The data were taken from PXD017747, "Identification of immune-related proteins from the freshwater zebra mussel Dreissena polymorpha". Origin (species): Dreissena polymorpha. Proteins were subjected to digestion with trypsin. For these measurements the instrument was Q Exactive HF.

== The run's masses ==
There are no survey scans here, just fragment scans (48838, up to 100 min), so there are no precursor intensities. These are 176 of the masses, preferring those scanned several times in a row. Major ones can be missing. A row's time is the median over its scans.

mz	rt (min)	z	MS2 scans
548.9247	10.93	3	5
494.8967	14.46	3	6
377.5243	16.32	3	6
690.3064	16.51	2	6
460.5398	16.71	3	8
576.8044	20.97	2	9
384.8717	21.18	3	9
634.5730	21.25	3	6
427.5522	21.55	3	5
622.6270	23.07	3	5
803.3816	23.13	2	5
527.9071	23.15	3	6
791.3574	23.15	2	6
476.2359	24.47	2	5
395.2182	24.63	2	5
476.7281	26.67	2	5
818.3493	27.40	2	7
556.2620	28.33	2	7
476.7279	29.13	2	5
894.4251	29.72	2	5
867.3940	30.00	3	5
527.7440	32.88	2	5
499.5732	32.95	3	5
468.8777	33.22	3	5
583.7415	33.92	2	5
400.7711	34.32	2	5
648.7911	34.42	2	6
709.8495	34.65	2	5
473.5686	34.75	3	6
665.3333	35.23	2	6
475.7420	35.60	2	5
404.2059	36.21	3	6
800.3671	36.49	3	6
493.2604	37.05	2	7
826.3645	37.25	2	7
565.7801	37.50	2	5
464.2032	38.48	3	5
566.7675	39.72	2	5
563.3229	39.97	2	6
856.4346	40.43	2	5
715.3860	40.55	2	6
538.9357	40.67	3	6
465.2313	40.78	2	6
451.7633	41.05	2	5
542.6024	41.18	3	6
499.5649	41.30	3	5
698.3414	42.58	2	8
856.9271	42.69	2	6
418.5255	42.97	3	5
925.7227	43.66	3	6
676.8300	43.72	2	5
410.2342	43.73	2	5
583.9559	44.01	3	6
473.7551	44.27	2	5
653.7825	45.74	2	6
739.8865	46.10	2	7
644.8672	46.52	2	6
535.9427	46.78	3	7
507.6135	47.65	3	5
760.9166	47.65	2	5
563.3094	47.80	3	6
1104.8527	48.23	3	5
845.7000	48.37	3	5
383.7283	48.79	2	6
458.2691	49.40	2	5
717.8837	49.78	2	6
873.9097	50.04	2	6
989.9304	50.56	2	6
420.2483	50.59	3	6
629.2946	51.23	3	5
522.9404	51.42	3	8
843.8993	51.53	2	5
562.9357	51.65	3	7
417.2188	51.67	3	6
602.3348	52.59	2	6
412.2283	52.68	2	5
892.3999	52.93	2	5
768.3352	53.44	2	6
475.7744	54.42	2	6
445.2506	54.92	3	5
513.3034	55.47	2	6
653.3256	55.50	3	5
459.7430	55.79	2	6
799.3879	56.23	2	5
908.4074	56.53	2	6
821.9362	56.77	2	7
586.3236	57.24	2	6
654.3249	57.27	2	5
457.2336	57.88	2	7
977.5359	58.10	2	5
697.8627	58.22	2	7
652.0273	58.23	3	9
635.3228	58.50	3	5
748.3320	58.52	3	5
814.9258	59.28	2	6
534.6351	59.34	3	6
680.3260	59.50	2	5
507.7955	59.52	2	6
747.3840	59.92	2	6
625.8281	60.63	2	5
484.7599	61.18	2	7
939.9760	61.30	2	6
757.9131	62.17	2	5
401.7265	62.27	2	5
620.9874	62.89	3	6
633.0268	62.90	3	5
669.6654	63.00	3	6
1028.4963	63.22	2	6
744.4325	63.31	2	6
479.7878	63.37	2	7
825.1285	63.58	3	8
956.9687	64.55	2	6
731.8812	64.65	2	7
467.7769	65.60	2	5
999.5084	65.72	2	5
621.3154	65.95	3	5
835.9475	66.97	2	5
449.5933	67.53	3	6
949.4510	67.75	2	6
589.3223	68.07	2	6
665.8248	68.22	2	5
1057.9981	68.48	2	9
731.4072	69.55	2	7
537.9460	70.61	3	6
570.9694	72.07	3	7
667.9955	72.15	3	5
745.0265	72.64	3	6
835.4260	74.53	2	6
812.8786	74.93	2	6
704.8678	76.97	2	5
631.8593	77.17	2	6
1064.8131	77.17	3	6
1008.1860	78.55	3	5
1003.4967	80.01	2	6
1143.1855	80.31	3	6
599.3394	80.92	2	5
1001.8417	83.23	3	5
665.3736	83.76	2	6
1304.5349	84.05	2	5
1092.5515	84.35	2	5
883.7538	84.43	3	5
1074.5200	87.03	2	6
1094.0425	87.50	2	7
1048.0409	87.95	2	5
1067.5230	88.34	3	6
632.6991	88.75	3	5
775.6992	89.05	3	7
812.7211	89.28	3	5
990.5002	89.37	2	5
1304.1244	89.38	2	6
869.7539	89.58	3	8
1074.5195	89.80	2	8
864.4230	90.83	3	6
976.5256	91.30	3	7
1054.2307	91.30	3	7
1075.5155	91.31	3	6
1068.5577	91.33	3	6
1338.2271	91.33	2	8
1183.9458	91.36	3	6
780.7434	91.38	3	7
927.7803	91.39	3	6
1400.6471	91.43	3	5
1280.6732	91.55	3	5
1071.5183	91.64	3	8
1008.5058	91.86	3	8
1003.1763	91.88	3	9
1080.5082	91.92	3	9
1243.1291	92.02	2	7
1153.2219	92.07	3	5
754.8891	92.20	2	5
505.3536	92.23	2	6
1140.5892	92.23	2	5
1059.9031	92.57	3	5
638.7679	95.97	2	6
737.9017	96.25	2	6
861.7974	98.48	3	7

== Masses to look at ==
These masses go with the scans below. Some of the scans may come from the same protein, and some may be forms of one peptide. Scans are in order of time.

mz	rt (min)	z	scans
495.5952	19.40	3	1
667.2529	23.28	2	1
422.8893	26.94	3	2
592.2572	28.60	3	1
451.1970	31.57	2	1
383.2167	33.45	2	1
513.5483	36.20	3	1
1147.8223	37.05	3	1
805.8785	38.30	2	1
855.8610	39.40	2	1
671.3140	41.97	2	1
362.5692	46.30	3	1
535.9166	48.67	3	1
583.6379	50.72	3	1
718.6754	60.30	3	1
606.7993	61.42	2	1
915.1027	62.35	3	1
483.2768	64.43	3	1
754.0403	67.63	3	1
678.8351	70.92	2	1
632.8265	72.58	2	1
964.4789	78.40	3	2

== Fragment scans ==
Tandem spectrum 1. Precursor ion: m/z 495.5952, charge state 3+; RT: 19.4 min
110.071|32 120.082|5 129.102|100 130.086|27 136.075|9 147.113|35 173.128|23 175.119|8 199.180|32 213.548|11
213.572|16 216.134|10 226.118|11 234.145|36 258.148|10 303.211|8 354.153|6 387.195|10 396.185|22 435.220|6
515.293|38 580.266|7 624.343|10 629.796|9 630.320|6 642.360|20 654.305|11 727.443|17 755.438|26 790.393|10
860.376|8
Annotated peaks:
147.11 y1 +K
303.21 y2 +R
515.29 y4 +PD
258.15 y4++
630.32 y5 +D
860.38 y7 +DD
580.27 y10++ +GNK
629.80 y11++ +V
129.10 y1-H2O
130.09 y1-NH3
199.18 a2
Interpretation: ILVGNKDDDPDRK (confident, 99%)

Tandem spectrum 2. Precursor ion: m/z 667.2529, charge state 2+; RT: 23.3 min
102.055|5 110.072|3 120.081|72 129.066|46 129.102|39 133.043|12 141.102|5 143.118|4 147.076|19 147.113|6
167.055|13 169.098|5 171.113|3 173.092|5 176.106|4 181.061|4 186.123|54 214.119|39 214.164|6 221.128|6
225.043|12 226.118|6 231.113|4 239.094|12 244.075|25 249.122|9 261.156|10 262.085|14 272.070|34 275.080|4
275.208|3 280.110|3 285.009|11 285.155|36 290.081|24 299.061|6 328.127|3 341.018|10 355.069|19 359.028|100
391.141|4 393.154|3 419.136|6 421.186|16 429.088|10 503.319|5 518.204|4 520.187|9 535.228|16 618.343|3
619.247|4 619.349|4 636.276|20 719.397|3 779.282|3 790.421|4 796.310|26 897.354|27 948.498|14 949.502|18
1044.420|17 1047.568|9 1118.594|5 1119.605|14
Annotated peaks:
147.11 y1 +K
261.16 y2 +N
421.19 y3 +C(+57.02)
535.23 y4 +N
636.28 y5 +T
796.31 y6 +C(+57.02)
897.35 y7 +T
1044.42 y8 +F
290.08 b2 +EC(+57.02)
129.10 y1-H2O
518.20 y4-NH3
619.25 y5-NH3
779.28 y6-NH3
272.07 b2-H2O
419.14 b3-H2O
520.19 b4-H2O
102.06 a1
262.09 a2
120.08 F immonium
133.04 C(cam) immonium
Interpretation: EC(+57.02)FTC(+57.02)TNC(+57.02)NK (confident, 99%)

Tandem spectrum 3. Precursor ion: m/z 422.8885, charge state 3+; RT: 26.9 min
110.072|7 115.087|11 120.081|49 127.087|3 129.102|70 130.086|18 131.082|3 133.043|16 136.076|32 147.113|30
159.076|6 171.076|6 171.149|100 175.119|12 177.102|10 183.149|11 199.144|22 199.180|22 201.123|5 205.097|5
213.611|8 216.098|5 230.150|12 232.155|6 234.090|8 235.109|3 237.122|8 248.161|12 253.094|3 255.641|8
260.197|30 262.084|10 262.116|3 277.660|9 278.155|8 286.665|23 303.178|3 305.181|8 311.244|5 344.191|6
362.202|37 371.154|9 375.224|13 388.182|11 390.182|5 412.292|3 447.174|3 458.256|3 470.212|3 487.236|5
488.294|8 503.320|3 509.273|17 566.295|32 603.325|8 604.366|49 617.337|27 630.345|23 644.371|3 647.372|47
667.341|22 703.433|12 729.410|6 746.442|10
Annotated peaks:
147.11 y1 +K
248.16 y2 +T
305.18 y3 +G
362.20 y4 +G
509.27 y5 +F
566.30 y6 +G
667.34 y7 +T
262.08 b2 +C(+57.02)T
390.18 b3 +K
487.24 b4 +P
129.10 y1-H2O
130.09 y1-NH3
230.15 y2-H2O
344.19 y4-H2O
470.21 b4-NH3
133.04 a1
234.09 a2
216.10 int GGT
120.08 F immonium
Interpretation: C(+57.02)TKPITGFGGTK (confident, 99%)

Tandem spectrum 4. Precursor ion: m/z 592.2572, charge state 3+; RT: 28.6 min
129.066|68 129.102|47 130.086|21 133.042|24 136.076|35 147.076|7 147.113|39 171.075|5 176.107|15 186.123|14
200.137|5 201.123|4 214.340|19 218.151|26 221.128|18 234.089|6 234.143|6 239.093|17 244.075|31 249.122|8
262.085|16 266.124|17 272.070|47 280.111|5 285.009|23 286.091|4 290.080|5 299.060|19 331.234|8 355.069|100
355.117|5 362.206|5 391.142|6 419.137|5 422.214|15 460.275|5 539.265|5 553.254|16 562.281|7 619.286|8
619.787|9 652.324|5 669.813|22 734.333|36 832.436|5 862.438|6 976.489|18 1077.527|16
Compared with scan 2, this peptide measures about 441.26 Da heavier. Recurring here: scan 2's b2 and y1. Moved by the same mass: scan 2's y3 to 862.44 (y7 here), y4 to 976.49 (y8 here), y5 to 1077.53 (y9 here).
Annotated peaks:
147.11 y1 +K
218.15 y2 +A
331.23 y3 +L
460.28 y4 +E
862.44 y7 +C(+57.02)NK
976.49 y8 +N
1077.53 y9 +T
539.27 y9++
619.29 y10++ +C(+57.02)
669.81 y11++ +T
290.08 b2 +EC(+57.02)
129.10 y1-H2O
130.09 y1-NH3
200.14 y2-H2O
201.12 y2-NH3
734.33 y12-H2O++
272.07 b2-H2O
419.14 b3-H2O
262.09 a2
133.04 C(cam) immonium
619.79 y10++ isotope
Interpretation: EC(+57.02)FTC(+57.02)TNC(+57.02)NKELAK (confident, 99%)

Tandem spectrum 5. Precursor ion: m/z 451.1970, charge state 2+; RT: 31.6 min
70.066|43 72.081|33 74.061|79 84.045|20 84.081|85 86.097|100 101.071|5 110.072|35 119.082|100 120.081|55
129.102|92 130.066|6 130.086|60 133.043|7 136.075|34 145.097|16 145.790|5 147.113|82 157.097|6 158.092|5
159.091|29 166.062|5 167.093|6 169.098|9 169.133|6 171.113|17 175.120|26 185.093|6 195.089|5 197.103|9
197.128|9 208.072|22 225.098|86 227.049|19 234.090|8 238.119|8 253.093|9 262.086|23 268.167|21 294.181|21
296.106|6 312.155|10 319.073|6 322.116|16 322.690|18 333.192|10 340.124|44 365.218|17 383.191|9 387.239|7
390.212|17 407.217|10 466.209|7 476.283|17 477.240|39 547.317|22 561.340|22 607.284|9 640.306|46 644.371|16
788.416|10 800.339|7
Annotated peaks:
147.11 y1 +K
333.19 y2 +W
390.21 y3 +G
477.24 y4 +S
640.31 y5 +Y
800.34 y6 +C(+57.02)
262.09 b2 +TC(+57.02)
129.10 y1-H2O
130.09 y1-NH3
74.06 a1
234.09 a2
84.08 K-NH3 immonium
133.04 C(cam) immonium
136.08 Y immonium
159.09 W immonium
Interpretation: TC(+57.02)YSGWK (confident, 99%)

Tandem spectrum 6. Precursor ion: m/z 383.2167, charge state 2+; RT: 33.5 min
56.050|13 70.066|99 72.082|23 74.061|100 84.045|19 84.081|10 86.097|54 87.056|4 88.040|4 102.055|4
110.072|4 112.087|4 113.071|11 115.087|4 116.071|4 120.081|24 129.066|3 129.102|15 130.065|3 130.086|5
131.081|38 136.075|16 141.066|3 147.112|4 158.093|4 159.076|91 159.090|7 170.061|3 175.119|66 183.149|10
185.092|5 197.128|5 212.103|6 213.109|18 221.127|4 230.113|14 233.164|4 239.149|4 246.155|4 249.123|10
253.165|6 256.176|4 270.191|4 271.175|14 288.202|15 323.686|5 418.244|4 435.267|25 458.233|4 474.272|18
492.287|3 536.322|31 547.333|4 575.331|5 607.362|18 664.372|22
Annotated peaks:
175.12 y1 +R
288.20 y2 +I
435.27 y3 +F
536.32 y4 +T
607.36 y5 +A
664.37 y6 +G
159.08 b2 +TG
230.11 b3 +A
158.09 y1-NH3
270.19 y2-H2O
271.18 y2-NH3
418.24 y3-NH3
323.69 y6-H2O++
141.07 b2-H2O
212.10 b3-H2O
74.06 a1
131.08 a2
129.07 int GA
221.13 int TF-CO
249.12 int TF
86.10 L/I immonium
112.09 R-NH3 immonium
120.08 F immonium
Interpretation: TGATFIR (confident, 99%)

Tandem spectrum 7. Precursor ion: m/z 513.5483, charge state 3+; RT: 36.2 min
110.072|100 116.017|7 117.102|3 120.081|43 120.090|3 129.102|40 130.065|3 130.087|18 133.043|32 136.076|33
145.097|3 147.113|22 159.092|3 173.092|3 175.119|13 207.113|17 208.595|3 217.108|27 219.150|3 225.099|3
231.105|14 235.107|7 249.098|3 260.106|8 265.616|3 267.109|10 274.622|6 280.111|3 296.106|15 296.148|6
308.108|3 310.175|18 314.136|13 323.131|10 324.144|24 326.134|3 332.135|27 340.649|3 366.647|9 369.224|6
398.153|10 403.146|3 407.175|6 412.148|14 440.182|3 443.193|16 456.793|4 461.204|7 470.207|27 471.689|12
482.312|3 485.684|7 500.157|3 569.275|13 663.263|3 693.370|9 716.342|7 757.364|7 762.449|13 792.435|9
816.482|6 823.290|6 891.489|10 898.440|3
Annotated peaks:
147.11 y1 +K
310.18 y2 +Y
470.21 y3 +C(+57.02)
569.28 y4 +V
716.34 y5 +F
324.14 b2 +HW
461.20 b3 +H
231.11 b3++
274.62 b4++ +S
663.26 b5 +D
332.14 b5++
823.29 b6 +C(+57.02)
412.15 b6++
485.68 b7++ +F
129.10 y1-H2O
130.09 y1-NH3
443.19 b3-H2O
265.62 b4-H2O++
323.13 b5-H2O++
403.15 b6-H2O++
296.15 a2
225.10 int HS
260.11 int VC(+57.02)
280.11 int C(+57.02)F-CO
308.11 int C(+57.02)F
407.18 int C(+57.02)FV
500.16 int HSDC(+57.02)
110.07 H immonium
120.08 F immonium
133.04 C(cam) immonium
136.08 Y immonium
159.09 W immonium
Interpretation: HWHSDC(+57.02)FVC(+57.02)YK (confident, 99%)

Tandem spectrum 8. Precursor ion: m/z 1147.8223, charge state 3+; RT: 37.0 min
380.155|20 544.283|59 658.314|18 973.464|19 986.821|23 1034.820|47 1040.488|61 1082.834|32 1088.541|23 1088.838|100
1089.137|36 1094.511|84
Annotated peaks: nothing assigned
Interpretation: unidentified

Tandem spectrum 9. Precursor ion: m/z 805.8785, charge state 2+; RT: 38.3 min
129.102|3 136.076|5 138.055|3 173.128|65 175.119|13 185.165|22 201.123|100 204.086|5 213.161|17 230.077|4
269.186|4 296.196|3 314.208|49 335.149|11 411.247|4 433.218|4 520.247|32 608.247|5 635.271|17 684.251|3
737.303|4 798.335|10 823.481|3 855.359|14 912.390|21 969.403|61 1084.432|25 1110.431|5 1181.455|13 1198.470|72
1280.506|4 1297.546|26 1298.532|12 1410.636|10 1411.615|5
Annotated peaks:
175.12 y1 +R
433.22 y4 +NSG
520.25 y5 +S
635.27 y6 +D
798.34 y7 +Y
855.36 y8 +G
912.39 y9 +G
969.40 y10 +G
1084.43 y11 +D
1198.47 y12 +N
1297.55 y13 +V
1410.64 y14 +L
201.12 b2 +TV
314.21 b3 +L
1181.46 y12-NH3
1280.51 y13-NH3
296.20 b3-H2O
173.13 a2
185.17 int VL-CO
213.16 int VL
230.08 int ND
136.08 Y immonium
Interpretation: TVLVNDGGGYDSNSGR (leaning, 75%)

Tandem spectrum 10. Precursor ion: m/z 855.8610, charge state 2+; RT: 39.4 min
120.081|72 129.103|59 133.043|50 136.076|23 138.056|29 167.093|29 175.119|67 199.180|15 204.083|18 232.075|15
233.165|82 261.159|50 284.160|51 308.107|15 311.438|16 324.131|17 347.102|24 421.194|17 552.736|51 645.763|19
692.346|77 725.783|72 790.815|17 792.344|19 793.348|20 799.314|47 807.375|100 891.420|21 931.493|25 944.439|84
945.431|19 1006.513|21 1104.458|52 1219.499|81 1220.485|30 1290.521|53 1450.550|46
Annotated peaks:
175.12 y1 +R
692.35 y6
807.38 y7 +D
944.44 y8 +H
1104.46 y9 +C(+57.02)
552.74 y9++
1219.50 y10 +D
1290.52 y11 +A
645.76 y11++
1450.55 y12 +C(+57.02)
725.78 y12++
799.31 y13++ +F
261.16 b2 +IF
421.19 b3 +C(+57.02)
790.82 y13-NH3++
233.17 a2
232.08 int C(+57.02)A
308.11 int FC(+57.02)
347.10 int C(+57.02)AD
120.08 F immonium
133.04 C(cam) immonium
Interpretation: IFC(+57.02)ADC(+57.02)HDNNFAAR (confident, 99%)

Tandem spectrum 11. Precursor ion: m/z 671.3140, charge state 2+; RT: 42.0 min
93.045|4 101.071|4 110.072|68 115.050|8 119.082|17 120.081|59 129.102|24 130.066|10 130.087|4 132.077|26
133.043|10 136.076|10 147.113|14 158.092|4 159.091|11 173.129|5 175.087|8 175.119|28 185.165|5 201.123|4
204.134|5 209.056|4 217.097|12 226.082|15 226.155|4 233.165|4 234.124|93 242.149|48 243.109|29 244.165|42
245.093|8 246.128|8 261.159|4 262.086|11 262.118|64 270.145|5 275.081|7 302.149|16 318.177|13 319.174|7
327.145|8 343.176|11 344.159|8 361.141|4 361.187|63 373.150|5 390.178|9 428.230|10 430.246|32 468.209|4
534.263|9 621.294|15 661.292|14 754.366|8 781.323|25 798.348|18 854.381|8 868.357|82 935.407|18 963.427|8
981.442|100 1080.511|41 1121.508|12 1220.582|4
Annotated peaks:
175.12 y1 +R
319.17 y3 +SG
534.26 y5 +SQ
621.29 y6 +S
781.32 y7 +C(+57.02)
868.36 y8 +S
981.44 y9 +L
1080.51 y10 +V
262.12 b2 +NF
361.19 b3 +V
158.09 y1-NH3
302.15 y3-NH3
963.43 y9-H2O
245.09 b2-NH3
343.18 b3-H2O
344.16 b3-NH3
234.12 a2
173.13 int LS-CO
201.12 int LS
101.07 Q immonium
120.08 F immonium
133.04 C(cam) immonium
Interpretation: NFVLSC(+57.02)SSQSGR (confident, 99%)
Further peaks fit a co-eluting peptide: NQFISTVVSVHHNGAEDR, charge 3, m/z 670.67; its peaks: b2 243.11, b3 390.18, y6 661.29, y7 798.35, y8 935.41, y10 1121.51, y11 1220.58

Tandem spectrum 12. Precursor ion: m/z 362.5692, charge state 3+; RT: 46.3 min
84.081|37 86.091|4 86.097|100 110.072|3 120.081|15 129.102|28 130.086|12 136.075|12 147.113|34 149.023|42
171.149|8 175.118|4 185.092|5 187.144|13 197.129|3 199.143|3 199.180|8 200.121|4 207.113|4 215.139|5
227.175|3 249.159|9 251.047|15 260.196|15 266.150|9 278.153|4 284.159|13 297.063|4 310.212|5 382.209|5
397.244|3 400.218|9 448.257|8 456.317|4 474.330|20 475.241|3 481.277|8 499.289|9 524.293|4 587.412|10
Annotated peaks:
147.11 y1 +K
260.20 y2 +L
474.33 y4 +LT
587.41 y5 +L
400.22 b4
499.29 b5 +V
129.10 y1-H2O
130.09 y1-NH3
456.32 y4-H2O
382.21 b4-H2O
481.28 b5-H2O
185.09 int SP
187.14 int LT-CO
197.13 int LT-H2O
199.18 int LL-CO
215.14 int LT
227.18 int LL
266.15 int PSV-H2O
284.16 int PSV
397.24 int PSVL
84.08 K-NH3 immonium
86.10 L/I immonium
Interpretation: KSPSVLLTLK (fairly confident, 90%)

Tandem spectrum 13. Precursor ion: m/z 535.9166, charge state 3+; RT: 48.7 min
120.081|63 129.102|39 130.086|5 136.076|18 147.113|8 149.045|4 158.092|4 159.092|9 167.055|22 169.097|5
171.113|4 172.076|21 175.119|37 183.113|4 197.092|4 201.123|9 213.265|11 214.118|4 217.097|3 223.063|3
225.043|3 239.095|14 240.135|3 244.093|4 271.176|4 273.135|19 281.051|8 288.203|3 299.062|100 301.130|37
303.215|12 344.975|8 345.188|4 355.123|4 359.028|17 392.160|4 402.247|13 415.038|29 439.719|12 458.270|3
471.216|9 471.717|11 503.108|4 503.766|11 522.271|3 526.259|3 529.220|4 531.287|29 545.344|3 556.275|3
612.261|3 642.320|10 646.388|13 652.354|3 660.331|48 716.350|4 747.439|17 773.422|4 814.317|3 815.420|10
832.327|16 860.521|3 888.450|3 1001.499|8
Annotated peaks:
175.12 y1 +R
288.20 y2 +L
402.25 y3 +N
531.29 y4 +E
660.33 y5 +E
773.42 y6 +L
888.45 y7 +D
158.09 y1-NH3
271.18 y2-NH3
642.32 y5-H2O
Interpretation: C(+57.02)ANVLC(+57.02)DLEENLR (fairly confident, 95%)

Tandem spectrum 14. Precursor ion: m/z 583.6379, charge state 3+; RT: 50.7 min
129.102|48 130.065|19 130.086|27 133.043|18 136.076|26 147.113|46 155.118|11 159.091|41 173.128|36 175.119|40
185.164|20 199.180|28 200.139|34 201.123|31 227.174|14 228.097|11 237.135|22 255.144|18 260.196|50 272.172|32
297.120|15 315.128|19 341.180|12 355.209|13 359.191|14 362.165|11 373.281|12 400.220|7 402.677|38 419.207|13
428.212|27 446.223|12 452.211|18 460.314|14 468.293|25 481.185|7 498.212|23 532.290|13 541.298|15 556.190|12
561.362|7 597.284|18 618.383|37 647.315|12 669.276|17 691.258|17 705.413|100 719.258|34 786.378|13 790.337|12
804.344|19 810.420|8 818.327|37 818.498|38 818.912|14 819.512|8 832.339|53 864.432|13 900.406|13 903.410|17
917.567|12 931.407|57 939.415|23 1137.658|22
Annotated peaks:
147.11 y1 +K
260.20 y2 +I
373.28 y3 +I
460.31 y4 +S
561.36 y5 +T
618.38 y6 +G
705.41 y7 +S
818.50 y8 +L
917.57 y9 +V
1137.66 y11 +GY
201.12 b2 +IS
669.28 b6
832.34 b7 +Y
931.41 b8 +V
129.10 y1-H2O
130.09 y1-NH3
173.13 a2
804.34 a7
903.41 a8
359.19 int LSGT
133.04 C(cam) immonium
136.08 Y immonium
Interpretation: ISC(+57.02)NHGYVLSGTSIIK (confident, 99%)

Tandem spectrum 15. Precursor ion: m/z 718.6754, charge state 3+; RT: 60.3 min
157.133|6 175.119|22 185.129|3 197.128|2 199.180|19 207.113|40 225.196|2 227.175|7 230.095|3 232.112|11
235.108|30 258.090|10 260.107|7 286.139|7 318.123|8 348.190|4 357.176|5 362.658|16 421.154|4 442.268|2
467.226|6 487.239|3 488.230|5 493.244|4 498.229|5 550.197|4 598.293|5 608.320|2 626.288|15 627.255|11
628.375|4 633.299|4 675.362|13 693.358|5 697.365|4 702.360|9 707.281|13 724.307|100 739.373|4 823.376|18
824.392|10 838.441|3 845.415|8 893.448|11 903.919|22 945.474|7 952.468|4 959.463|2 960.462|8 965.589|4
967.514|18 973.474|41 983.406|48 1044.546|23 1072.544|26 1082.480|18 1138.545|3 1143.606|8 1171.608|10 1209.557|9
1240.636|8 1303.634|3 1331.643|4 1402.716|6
Annotated peaks:
175.12 y1 +R
467.23 y3 +YE
627.26 y4 +C(+57.02)
724.31 y5 +P
362.66 y5++
823.38 y6 +V
983.41 y7 +C(+57.02)
1082.48 y8 +V
903.92 y14++
960.46 y15++ +I
235.11 b2 +SF
348.19 b3 +I
845.42 b7
973.47 b8 +Q
487.24 b8++
1072.54 b9 +V
1171.61 b10 +V
1331.64 b11 +C(+57.02)
707.28 y5-NH3
207.11 a2
945.47 a8
1044.55 a9
197.13 int VP
230.10 int PC(+57.02)-CO
232.11 int VC(+57.02)-CO
258.09 int PC(+57.02)
260.11 int VC(+57.02)
357.18 int EQV
421.15 int PC(+57.02)Y
498.23 int PRDE
550.20 int PC(+57.02)YE
626.29 int PRDEQ
Interpretation: SFIPRDEQVVC(+57.02)VPC(+57.02)YER (confident, 99%)

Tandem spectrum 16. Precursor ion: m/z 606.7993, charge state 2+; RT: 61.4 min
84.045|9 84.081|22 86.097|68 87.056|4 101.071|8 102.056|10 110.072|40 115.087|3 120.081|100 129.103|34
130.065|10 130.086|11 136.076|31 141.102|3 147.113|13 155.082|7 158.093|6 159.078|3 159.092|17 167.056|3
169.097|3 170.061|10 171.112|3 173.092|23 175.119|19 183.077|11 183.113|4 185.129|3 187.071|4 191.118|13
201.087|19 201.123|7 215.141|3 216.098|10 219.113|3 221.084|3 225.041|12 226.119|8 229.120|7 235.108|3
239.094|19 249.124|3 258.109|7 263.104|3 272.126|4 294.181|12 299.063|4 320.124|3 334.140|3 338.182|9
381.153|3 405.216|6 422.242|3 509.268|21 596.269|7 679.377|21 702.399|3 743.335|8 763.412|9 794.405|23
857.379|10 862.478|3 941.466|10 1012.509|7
Annotated peaks:
147.11 y1 +K
294.18 y2 +F
422.24 y3 +Q
509.27 y4 +S
679.38 y6 +GI
794.41 y7 +D
941.47 y8 +F
1012.51 y9 +A
201.09 b2 +EA
272.13 b3 +A
129.10 y1-H2O
130.09 y1-NH3
405.22 y3-NH3
183.08 b2-H2O
102.06 a1
173.09 a2
171.11 int GI
183.11 int IS-H2O
191.12 int AF-CO
201.12 int IS
216.10 int SQ
219.11 int AF
235.11 int FD-CO
263.10 int FD
320.12 int FDG
334.14 int AFD
84.05 E-H2O immonium
84.08 K-NH3 immonium
86.10 L/I immonium
101.07 Q immonium
120.08 F immonium
Interpretation: EAAFDGISQFK (confident, 99%)

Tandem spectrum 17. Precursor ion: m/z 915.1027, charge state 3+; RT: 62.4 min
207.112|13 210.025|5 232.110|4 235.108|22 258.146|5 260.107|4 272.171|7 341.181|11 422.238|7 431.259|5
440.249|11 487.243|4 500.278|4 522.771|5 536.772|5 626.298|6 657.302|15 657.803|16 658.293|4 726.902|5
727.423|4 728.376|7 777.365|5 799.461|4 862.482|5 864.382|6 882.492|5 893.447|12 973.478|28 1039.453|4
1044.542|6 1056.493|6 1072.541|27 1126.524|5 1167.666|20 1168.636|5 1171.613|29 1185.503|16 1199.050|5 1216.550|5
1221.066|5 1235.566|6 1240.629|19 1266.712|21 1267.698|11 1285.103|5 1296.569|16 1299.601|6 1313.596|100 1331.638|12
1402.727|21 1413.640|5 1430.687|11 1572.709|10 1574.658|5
Against scan 15, the neutral mass is about 589.28 Da heavier. The peaks in common include that scan's b2, b8, b8++, b9, b10 and b11. Shifted by that mass, divided by the ion's charge: scan 15's y3 to 1056.49 (y8 here), y4 to 1216.55 (y9 here), y5 to 1313.60 (y10 here), y5++ to 657.30 (y10++ here), y7 to 1572.71 (y12 here).
Annotated peaks:
893.45 y7
1056.49 y8 +Y
1216.55 y9 +C(+57.02)
1313.60 y10 +P
657.30 y10++
1572.71 y12 +C(+57.02)V
235.11 b2 +SF
973.48 b8
487.24 b8++
1072.54 b9 +V
536.77 b9++
1171.61 b10 +V
1331.64 b11 +C(+57.02)
1430.69 b12 +V
258.15 y2-NH3
1296.57 y10-NH3
657.80 b11-NH3++
207.11 a2
1044.54 a9
232.11 int VC(+57.02)-CO
260.11 int VC(+57.02)
Interpretation: SFIPRDEQVVC(+57.02)VPC(+57.02)YERDFAQK (fairly confident, 90%)

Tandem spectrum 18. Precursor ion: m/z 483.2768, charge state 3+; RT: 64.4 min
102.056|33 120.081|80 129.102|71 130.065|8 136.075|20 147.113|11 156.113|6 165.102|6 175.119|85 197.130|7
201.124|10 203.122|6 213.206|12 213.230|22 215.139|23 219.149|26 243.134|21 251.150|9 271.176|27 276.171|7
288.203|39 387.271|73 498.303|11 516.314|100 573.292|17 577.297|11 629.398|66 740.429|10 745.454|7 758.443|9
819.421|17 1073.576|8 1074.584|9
Annotated peaks:
175.12 y1 +R
288.20 y2 +L
387.27 y3 +V
516.31 y4 +E
629.40 y5 +L
758.44 y6 +E
1073.58 y9 +SDL
577.30 b5
819.42 b7 +LE
271.18 y2-NH3
498.30 y4-H2O
740.43 y6-H2O
219.15 a2
215.14 int LE-CO
243.13 int LE
276.17 int FK
102.06 E immonium
120.08 F immonium
1074.58 y9 isotope
Interpretation: VFKSDLELEVLR (confident, 99%)

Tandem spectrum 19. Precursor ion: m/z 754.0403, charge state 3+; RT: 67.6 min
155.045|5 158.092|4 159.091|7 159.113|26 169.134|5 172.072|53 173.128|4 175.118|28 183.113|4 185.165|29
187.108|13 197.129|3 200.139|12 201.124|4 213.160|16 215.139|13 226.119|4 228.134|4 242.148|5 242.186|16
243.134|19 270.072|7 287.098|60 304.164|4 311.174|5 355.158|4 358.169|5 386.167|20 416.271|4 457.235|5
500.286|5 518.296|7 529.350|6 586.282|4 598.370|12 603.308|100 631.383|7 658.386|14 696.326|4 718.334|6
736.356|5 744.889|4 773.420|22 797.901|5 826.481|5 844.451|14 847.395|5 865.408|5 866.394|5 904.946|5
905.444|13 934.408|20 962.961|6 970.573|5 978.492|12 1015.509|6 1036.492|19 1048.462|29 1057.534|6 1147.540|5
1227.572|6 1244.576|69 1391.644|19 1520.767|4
Annotated peaks:
175.12 y1 +R
304.16 y2 +E
603.31 y5 +PTT
718.33 y6 +D
847.40 y7 +E
934.41 y8 +S
1048.46 y9 +N
1147.54 y10 +V
1244.58 y11 +P
1391.64 y12 +F
696.33 y12++
172.07 b2 +NG
287.10 b3 +D
386.17 b4 +V
158.09 y1-NH3
586.28 y5-NH3
1227.57 y11-NH3
978.49 y17-H2O++
1036.49 y18-NH3++
155.05 b2-NH3
270.07 b3-NH3
169.13 int PV-CO
185.17 int VI-CO
197.13 int PV
213.16 int VI
215.14 int IE-CO
242.19 int LK
243.13 int IE
311.17 int PVN
518.30 int ELKF
Interpretation: NGDVIELKFPVNSEDPTTER (confident, 99%)

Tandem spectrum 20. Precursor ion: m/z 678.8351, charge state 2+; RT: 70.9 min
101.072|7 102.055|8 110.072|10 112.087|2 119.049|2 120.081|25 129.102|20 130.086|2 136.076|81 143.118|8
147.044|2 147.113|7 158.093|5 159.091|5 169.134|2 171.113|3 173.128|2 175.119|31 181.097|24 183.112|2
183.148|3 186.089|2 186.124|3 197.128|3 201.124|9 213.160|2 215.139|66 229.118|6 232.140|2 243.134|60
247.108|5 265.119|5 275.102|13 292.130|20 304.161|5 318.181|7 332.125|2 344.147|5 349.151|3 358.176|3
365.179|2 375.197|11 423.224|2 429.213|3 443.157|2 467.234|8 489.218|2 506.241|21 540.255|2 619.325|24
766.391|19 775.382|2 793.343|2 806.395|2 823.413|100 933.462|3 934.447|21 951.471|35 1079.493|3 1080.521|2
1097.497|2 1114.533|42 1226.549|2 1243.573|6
Annotated peaks:
175.12 y1 +R
304.16 y2 +E
375.20 y3 +A
506.24 y4 +M
619.33 y5 +L
766.39 y6 +F
823.41 y7 +G
951.47 y8 +Q
1114.53 y9 +Y
1243.57 y10 +E
243.13 b2 +LE
158.09 y1-NH3
358.18 y3-NH3
489.22 y4-NH3
806.40 y7-NH3
933.46 y8-H2O
934.45 y8-NH3
467.23 y8-H2O++
1097.50 y9-NH3
1226.55 y10-NH3
215.14 a2
186.09 int QG
292.13 int YQ
318.18 int GFL
332.13 int MAE
349.15 int YQG
101.07 Q immonium
102.06 E immonium
112.09 R-NH3 immonium
120.08 F immonium
136.08 Y immonium
Interpretation: LEYQGFLMAER (confident, 99%)

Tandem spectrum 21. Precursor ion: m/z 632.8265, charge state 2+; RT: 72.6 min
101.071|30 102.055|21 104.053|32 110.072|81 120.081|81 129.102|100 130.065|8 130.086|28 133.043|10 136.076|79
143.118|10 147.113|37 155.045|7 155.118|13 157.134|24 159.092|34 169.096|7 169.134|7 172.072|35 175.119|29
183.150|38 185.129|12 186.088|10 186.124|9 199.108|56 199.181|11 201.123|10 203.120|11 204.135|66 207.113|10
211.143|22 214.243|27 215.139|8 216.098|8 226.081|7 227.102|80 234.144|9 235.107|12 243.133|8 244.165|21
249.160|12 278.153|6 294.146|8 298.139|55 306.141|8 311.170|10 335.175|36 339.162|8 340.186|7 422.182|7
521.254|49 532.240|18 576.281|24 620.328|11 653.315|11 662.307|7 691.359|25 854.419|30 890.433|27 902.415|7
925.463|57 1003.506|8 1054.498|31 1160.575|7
Annotated peaks:
147.11 y1 +K
204.14 y2 +G
335.18 y3 +M
521.25 y4 +W
620.33 y5 +V
691.36 y6 +A
854.42 y7 +Y
925.46 y8 +A
1054.50 y9 +E
576.28 y10++ +P
211.14 b2 +LP
340.19 b3 +E
129.10 y1-H2O
130.09 y1-NH3
186.12 y2-H2O
183.15 a2
298.14 int PEA
532.24 int PEAYA
102.06 E immonium
104.05 M immonium
136.08 Y immonium
159.09 W immonium
Interpretation: LPEAYAVWMGK (confident, 99%)

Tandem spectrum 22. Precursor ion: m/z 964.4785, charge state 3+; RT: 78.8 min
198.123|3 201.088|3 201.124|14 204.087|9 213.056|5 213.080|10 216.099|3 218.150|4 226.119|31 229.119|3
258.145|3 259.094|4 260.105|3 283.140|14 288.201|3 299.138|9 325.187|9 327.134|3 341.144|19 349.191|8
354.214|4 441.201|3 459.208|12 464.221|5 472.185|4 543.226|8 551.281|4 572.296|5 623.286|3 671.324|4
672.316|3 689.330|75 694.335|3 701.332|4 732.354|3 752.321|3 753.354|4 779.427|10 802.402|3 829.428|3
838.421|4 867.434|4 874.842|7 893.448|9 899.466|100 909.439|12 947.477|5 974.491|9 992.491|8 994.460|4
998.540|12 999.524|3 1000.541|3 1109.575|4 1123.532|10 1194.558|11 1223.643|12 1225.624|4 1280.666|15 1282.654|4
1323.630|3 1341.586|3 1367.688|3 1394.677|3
Annotated peaks:
218.15 y2 +AK
349.19 y3 +M
464.22 y4 +D
689.33 y6 +PQ
802.40 y7 +L
899.47 y8 +P
998.54 y9 +V
1223.64 y11 +PQ
1280.67 y12 +G
201.12 b2 +TV
459.21 b4 +EE
572.30 b5 +I
701.33 b6 +E
829.43 b7 +K
992.49 b8 +Y
1123.53 b9 +M
1194.56 b10 +A
1323.63 b11 +E
1394.68 b12 +A
671.32 y6-H2O
1109.58 y10-NH3
441.20 b4-H2O
974.49 b8-H2O
732.35 b13-H2O++
198.12 int PQ-CO
201.09 int AE
216.10 int SQ
226.12 int PQ
229.12 int VE
258.15 int EK
259.09 int EE
283.14 int QGP
325.19 int PQV
341.14 int PQD
472.19 int PQDM
543.23 int PQDMA
551.28 int PLPQD
Interpretation: TVEEIEKYMAEASQGPQVPLPQDMAK via the M+2 peak (confident, 99%)

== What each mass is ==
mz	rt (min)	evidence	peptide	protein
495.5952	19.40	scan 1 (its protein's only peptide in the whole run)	ILVGNKDDDPDRK	Ras-related protein Rab-35 (A0A9D4N7V3) (rests on one peptide)
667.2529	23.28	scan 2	EC(+57.02)FTC(+57.02)TNC(+57.02)NK	Uncharacterized protein (A0A9D4HQ08)
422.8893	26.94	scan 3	C(+57.02)TKPITGFGGTK	Uncharacterized protein (A0A9D4HQ08)
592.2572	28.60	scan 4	EC(+57.02)FTC(+57.02)TNC(+57.02)NKELAK	Uncharacterized protein (A0A9D4HQ08)
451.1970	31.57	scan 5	TC(+57.02)YSGWK	Uncharacterized protein (A0A9D4LA69)
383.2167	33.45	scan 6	TGATFIR	Uncharacterized protein (A0A9D4LA69)
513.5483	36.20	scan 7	HWHSDC(+57.02)FVC(+57.02)YK	Uncharacterized protein (A0A9D4HQ08)
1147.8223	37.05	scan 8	unknown	-
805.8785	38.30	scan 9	TVLVNDGGGYDSNSGR (uncertain)	-
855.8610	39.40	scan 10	IFC(+57.02)ADC(+57.02)HDNNFAAR	Uncharacterized protein (A0A9D4HQ08)
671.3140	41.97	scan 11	NFVLSC(+57.02)SSQSGR	Calsyntenin C-terminal domain-containing protein (A0A9D4DAD5)
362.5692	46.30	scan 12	KSPSVLLTLK	Xaa-Pro dipeptidase (A0A9D4IG83)
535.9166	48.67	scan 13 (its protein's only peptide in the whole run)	C(+57.02)ANVLC(+57.02)DLEENLR	Peptidase M14 domain-containing protein (A0A9D4RXT1) (rests on one peptide)
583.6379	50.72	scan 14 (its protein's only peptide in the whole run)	ISC(+57.02)NHGYVLSGTSIIK	Sushi domain-containing protein (A0A9D4HII6) (rests on one peptide)
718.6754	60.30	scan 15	SFIPRDEQVVC(+57.02)VPC(+57.02)YER	Uncharacterized protein (A0A9D4HQ08)
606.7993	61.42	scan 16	EAAFDGISQFK	Xaa-Pro dipeptidase (A0A9D4IG83)
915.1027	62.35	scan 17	SFIPRDEQVVC(+57.02)VPC(+57.02)YERDFAQK	Uncharacterized protein (A0A9D4HQ08)
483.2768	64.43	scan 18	VFKSDLELEVLR	Xaa-Pro dipeptidase (A0A9D4IG83)
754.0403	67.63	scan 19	NGDVIELKFPVNSEDPTTER	protein-tyrosine-phosphatase (A0A9D4IZN8)
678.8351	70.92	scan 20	LEYQGFLMAER	Uncharacterized protein (A0A9D4LA69)
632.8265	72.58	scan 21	LPEAYAVWMGK	Xaa-Pro dipeptidase (A0A9D4IG83)
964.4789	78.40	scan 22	TVEEIEKYMAEASQGPQVPLPQDMAK via the M+2 peak	Xaa-Pro dipeptidase (A0A9D4IG83)

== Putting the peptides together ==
- Scans 2, 3, 4, 7, 10, 15 and 17: 7 peptides of Uncharacterized protein (DPMN_053199, A0A9D4HQ08). These scans cover residues 341-354, 394-415, 438-451, 478-489 and 497-507 of its 532 residues.
- Scans 5, 6 and 20: 3 peptides of Uncharacterized protein (DPMN_096613, A0A9D4LA69). These scans cover residues 43-49 and 145-162 of its 223 residues.
- Scans 12, 16, 18, 21 and 22: 5 peptides of Xaa-Pro dipeptidase (DPMN_175637, A0A9D4IG83). These scans cover residues 101-111, 140-149, 161-171, 186-197 and 472-497 of its 500 residues.